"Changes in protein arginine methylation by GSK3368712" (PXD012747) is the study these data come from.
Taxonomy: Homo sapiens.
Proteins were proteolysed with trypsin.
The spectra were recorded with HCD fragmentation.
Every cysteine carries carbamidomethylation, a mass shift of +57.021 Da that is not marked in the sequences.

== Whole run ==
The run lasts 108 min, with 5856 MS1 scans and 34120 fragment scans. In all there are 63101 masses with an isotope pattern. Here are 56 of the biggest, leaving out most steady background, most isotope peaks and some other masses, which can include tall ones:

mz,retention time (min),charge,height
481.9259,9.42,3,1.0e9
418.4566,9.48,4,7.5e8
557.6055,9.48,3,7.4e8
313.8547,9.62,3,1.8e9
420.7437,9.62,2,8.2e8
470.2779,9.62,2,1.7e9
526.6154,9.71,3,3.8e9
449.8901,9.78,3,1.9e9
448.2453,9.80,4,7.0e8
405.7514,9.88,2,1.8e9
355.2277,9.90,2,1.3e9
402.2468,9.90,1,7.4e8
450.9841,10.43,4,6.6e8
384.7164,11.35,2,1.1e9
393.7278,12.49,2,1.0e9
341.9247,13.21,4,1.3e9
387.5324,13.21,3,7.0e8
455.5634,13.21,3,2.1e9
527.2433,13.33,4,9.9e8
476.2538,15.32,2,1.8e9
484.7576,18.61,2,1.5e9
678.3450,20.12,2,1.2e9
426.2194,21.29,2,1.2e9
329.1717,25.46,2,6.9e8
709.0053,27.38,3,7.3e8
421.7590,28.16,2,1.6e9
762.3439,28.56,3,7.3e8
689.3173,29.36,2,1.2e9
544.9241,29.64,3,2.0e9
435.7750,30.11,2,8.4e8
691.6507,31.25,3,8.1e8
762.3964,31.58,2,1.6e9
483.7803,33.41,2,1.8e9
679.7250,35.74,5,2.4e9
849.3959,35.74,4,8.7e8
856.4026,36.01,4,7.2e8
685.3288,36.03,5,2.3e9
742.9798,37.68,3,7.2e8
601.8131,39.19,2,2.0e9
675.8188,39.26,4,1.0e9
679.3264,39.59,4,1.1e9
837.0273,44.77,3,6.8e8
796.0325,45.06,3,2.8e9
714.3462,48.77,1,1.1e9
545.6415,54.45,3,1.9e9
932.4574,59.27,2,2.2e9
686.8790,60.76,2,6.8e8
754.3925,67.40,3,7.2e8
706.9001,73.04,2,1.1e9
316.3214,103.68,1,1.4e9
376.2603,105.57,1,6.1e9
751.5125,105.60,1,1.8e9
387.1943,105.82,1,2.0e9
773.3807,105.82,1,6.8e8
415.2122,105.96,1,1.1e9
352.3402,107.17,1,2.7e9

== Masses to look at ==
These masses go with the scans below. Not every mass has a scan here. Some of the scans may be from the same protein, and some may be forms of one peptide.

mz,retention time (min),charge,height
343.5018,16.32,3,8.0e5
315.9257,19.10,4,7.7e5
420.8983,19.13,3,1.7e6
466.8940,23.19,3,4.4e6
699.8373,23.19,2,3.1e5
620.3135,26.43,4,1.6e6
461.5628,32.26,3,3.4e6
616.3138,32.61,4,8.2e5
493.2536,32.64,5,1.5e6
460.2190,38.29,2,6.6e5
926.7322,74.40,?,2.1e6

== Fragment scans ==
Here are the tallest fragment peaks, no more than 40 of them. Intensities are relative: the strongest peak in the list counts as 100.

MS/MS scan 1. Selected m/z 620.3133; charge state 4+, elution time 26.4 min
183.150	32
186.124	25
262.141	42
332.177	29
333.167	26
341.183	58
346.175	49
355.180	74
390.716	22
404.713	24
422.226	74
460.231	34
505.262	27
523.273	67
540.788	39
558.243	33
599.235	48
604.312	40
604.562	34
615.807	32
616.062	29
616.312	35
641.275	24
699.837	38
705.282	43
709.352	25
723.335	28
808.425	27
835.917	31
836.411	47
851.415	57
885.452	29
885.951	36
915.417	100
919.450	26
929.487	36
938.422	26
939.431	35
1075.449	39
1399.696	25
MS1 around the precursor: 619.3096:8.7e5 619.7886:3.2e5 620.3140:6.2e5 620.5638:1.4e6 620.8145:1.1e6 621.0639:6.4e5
Best hit: R[Methyl]GGHTWVSGKPILCPIM[Oxidation]HCNK
Estimated probability: 0.90
From: E3 SUMO-protein ligase ZNF451 (ZNF451, Q9Y4E5)
Peak labels: internal-GK at 186.124, b5++ at 262.141, b6-H2O++ at 346.175, b6++ at 355.180, b7++ at 404.713, b4 at 422.226, b5-H2O at 505.262, b5 at 523.273, b10++ at 540.788, y4 at 558.243, prec-CH4SO++++ at 604.312, prec-CH4SO++++ iso1 at 604.562, prec-H2O++++ at 615.807, prec-NH3++++ at 616.062, prec-NH3++++ iso1 at 616.312, y11++ at 699.837, y5 at 705.282, b6 at 709.352, b7 at 808.425, y14++ at 835.917, y7-CH4SO at 851.415, y15++ at 885.452, y15++ iso1 at 885.951, y7 at 915.417, y8 at 1075.449

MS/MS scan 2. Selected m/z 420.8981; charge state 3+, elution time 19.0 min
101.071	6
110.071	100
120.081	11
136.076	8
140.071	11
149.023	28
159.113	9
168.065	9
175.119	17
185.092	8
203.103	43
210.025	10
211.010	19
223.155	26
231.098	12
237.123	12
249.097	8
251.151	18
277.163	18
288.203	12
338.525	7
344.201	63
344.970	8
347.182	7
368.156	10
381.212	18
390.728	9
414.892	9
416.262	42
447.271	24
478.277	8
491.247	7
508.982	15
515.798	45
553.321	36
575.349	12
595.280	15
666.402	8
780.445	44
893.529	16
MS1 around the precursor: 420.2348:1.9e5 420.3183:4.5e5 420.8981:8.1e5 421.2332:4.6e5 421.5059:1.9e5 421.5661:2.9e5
Best hit: TEHINIHQLR
Estimated probability: 0.99
From: Hematopoietic lineage cell-specific protein (HCLS1, P14317)
Peak labels: immonium Q at 101.071, immonium H at 110.071, y1 at 175.119, a2 at 203.103, internal-HI-CO at 223.155, b2 at 231.098, internal-HI at 251.151, y4++ at 277.163, y2 at 288.203, y8+++ at 344.201, b3 at 368.156, y6++ at 390.728, prec-H2O+++ at 414.892, y3 at 416.262, y7++ at 447.271, internal-HINI at 478.277, y8++ at 515.798, y4 at 553.321, b5 at 595.280, y5 at 666.402, y6 at 780.445, y7 at 893.529

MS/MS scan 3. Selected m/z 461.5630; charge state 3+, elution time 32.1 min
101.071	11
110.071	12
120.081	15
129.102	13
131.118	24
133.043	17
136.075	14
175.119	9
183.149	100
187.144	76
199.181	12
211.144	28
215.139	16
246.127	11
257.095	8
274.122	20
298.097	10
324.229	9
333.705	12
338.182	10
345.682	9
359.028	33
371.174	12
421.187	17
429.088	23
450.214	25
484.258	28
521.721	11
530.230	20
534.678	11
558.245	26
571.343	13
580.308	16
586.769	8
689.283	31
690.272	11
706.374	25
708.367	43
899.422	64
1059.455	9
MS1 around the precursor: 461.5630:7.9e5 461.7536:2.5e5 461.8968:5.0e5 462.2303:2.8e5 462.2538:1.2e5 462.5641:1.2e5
Best hit: PILCPIMHCNK
Estimated probability: 0.99
From: E3 SUMO-protein ligase ZNF451 (ZNF451, Q9Y4E5)
Peak labels: immonium H at 110.071, y1-H2O at 129.102, immonium C(cam) at 133.043, a2 at 183.149, b2 at 211.144, internal-LC-CO at 246.127, internal-LC at 274.122, internal-HC at 298.097, b3 at 324.229, internal-LCP at 371.174, y3 at 421.187, y7++ at 450.214, b4 at 484.258, y8-NH3++ at 521.721, y8++ at 530.230, y4 at 558.245, y9++ at 586.769, y5 at 689.283, y7 at 899.422, y8 at 1059.455

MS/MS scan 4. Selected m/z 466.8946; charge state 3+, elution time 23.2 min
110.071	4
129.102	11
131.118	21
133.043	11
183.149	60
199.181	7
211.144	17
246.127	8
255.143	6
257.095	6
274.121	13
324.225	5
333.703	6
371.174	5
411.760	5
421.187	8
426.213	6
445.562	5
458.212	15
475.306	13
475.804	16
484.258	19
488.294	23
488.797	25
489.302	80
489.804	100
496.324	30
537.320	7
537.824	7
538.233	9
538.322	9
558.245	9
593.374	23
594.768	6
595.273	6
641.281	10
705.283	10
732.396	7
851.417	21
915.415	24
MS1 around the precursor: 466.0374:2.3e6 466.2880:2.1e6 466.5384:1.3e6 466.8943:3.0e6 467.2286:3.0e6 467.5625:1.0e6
Relative to scan 3, the neutral mass is about 15.99 Da heavier. The peaks in common include that scan's b2, b3, b4, y3 and y4. Moved by the same mass, divided by the ion's charge: scan 3's y5 to 705.283, y7 to 915.415, y7++ to 458.212, y8++ to 538.233, y9++ to 594.768.
Best hit: PILCPIM[Oxidation]HCNK
Estimated probability: 0.99
From: E3 SUMO-protein ligase ZNF451 (ZNF451, Q9Y4E5)
Peak labels: immonium H at 110.071, y1-H2O at 129.102, immonium C(cam) at 133.043, a2 at 183.149, b2 at 211.144, b3 at 324.225, internal-LCP at 371.174, y3 at 421.187, y7-CH4SO++ at 426.213, prec-CH4SO+++ at 445.562, y7++ at 458.212, b4 at 484.258, y8++ at 538.233, y4 at 558.245, y9++ at 594.768, y9++ iso1 at 595.273, y5-CH4SO at 641.281, y5 at 705.283, y7-CH4SO at 851.417, y7 at 915.415

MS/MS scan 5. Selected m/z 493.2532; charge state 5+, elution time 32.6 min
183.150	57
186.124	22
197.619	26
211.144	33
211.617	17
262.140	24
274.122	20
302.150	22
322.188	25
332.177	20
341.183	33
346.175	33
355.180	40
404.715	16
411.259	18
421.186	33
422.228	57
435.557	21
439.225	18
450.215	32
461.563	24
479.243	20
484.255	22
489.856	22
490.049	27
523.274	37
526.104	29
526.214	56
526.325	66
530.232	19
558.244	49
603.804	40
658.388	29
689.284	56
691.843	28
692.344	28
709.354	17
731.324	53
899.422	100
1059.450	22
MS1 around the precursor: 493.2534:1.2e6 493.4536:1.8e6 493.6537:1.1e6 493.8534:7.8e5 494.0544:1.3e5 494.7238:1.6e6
Compared with scan 1, the neutral mass is about 15.99 Da lighter. Recurring here: scan 1's b4, b5, b5++, b6, b6++, b7++ and y4. Shifted by that mass, divided by the ion's charge: that scan's y5 to 689.284, y7 to 899.422, y8 to 1059.450, y11++ to 691.843.
Best hit: R[Methyl]GGHTWVSGKPILCPIMHCNK
Estimated probability: 0.99
From: E3 SUMO-protein ligase ZNF451 (ZNF451, Q9Y4E5)
Peak labels: internal-PI-CO at 183.150, internal-GK at 186.124, internal-PI at 211.144, b4++ at 211.617, b5++ at 262.140, internal-LC at 274.122, b6-H2O++ at 346.175, b6++ at 355.180, b7++ at 404.715, y3 at 421.186, b4 at 422.228, b8-H2O++ at 439.225, y7++ at 450.215, y11+++ at 461.563, internal-PIMH at 479.243, internal-PILC at 484.255, b5 at 523.274, y8++ at 530.232, y4 at 558.244, y5 at 689.284, y11++ at 691.843, y11++ iso1 at 692.344, b6 at 709.354, y7 at 899.422, y8 at 1059.450

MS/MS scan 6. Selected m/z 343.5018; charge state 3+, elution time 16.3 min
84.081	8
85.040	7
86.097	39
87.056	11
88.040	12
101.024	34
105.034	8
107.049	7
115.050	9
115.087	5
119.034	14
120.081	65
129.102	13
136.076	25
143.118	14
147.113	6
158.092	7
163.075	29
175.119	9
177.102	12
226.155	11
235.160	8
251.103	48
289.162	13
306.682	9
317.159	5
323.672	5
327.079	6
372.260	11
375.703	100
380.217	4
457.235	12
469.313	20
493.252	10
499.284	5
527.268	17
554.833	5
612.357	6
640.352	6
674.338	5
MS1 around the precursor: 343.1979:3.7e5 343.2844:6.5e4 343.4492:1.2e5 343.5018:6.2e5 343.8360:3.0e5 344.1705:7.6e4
Best hit: DYSR[Methyl]GFGGR
Estimated probability: 0.99
From: Hematopoietic lineage cell-specific protein (HCLS1, P14317)
Peak labels: internal-GG-CO at 87.056, a1 at 88.040, internal-GG at 115.050, immonium F at 120.081, immonium Y at 136.076, y1-NH3 at 158.092, y1 at 175.119, a2 at 251.103, y3 at 289.162, y6-NH3++ at 323.672, y7++ at 375.703, y8++ at 457.235, y5 at 493.252

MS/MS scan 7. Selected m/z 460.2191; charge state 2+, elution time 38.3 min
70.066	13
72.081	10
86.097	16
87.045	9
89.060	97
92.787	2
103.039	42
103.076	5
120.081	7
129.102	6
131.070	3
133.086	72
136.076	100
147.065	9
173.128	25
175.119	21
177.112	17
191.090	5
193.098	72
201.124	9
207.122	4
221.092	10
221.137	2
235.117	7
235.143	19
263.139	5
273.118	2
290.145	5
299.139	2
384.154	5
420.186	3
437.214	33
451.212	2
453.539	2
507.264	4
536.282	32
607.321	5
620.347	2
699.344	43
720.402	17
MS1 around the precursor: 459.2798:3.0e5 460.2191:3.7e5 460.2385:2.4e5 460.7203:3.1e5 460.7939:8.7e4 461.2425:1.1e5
Best hit: GYYVFDR
Estimated probability: 0.99
From: Ataxin-7-like protein 1 (ATXN7L1, Q9ULK2)
Peak labels: immonium V at 72.081, immonium F at 120.081, immonium Y at 136.076, y1 at 175.119, a2 at 193.098, b2 at 221.092, internal-YV-CO at 235.143, internal-YV at 263.139, y2-NH3 at 273.118, y2 at 290.145, b3 at 384.154, y3-NH3 at 420.186, y3 at 437.214, prec-H2O++ at 451.212, y4 at 536.282, y5 at 699.344

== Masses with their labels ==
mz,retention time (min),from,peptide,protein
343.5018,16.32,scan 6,DYSR[Methyl]GFGGR,HCLS1
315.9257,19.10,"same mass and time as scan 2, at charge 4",TEHINIHQLR,HCLS1
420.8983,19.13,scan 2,TEHINIHQLR,HCLS1
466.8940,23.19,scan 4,PILCPIM[Oxidation]HCNK,ZNF451
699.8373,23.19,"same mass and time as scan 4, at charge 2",PILCPIM[Oxidation]HCNK,ZNF451
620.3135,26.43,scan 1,R[Methyl]GGHTWVSGKPILCPIM[Oxidation]HCNK,ZNF451
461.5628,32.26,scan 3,PILCPIMHCNK,ZNF451
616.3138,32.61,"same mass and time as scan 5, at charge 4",R[Methyl]GGHTWVSGKPILCPIMHCNK,ZNF451
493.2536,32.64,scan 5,R[Methyl]GGHTWVSGKPILCPIMHCNK,ZNF451
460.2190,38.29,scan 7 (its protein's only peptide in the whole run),GYYVFDR,ATXN7L1 (rests on one peptide)
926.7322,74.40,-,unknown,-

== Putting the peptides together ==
- Scans 1, 3, 4 and 5: 2 peptides of E3 SUMO-protein ligase ZNF451 (ZNF451, Q9Y4E5). These scans cover residues 158-178 of its 1061 residues.
- Scans 2 and 6: 2 peptides of Hematopoietic lineage cell-specific protein (HCLS1, P14317). These scans cover residues 49-58 and 152-160 of its 486 residues.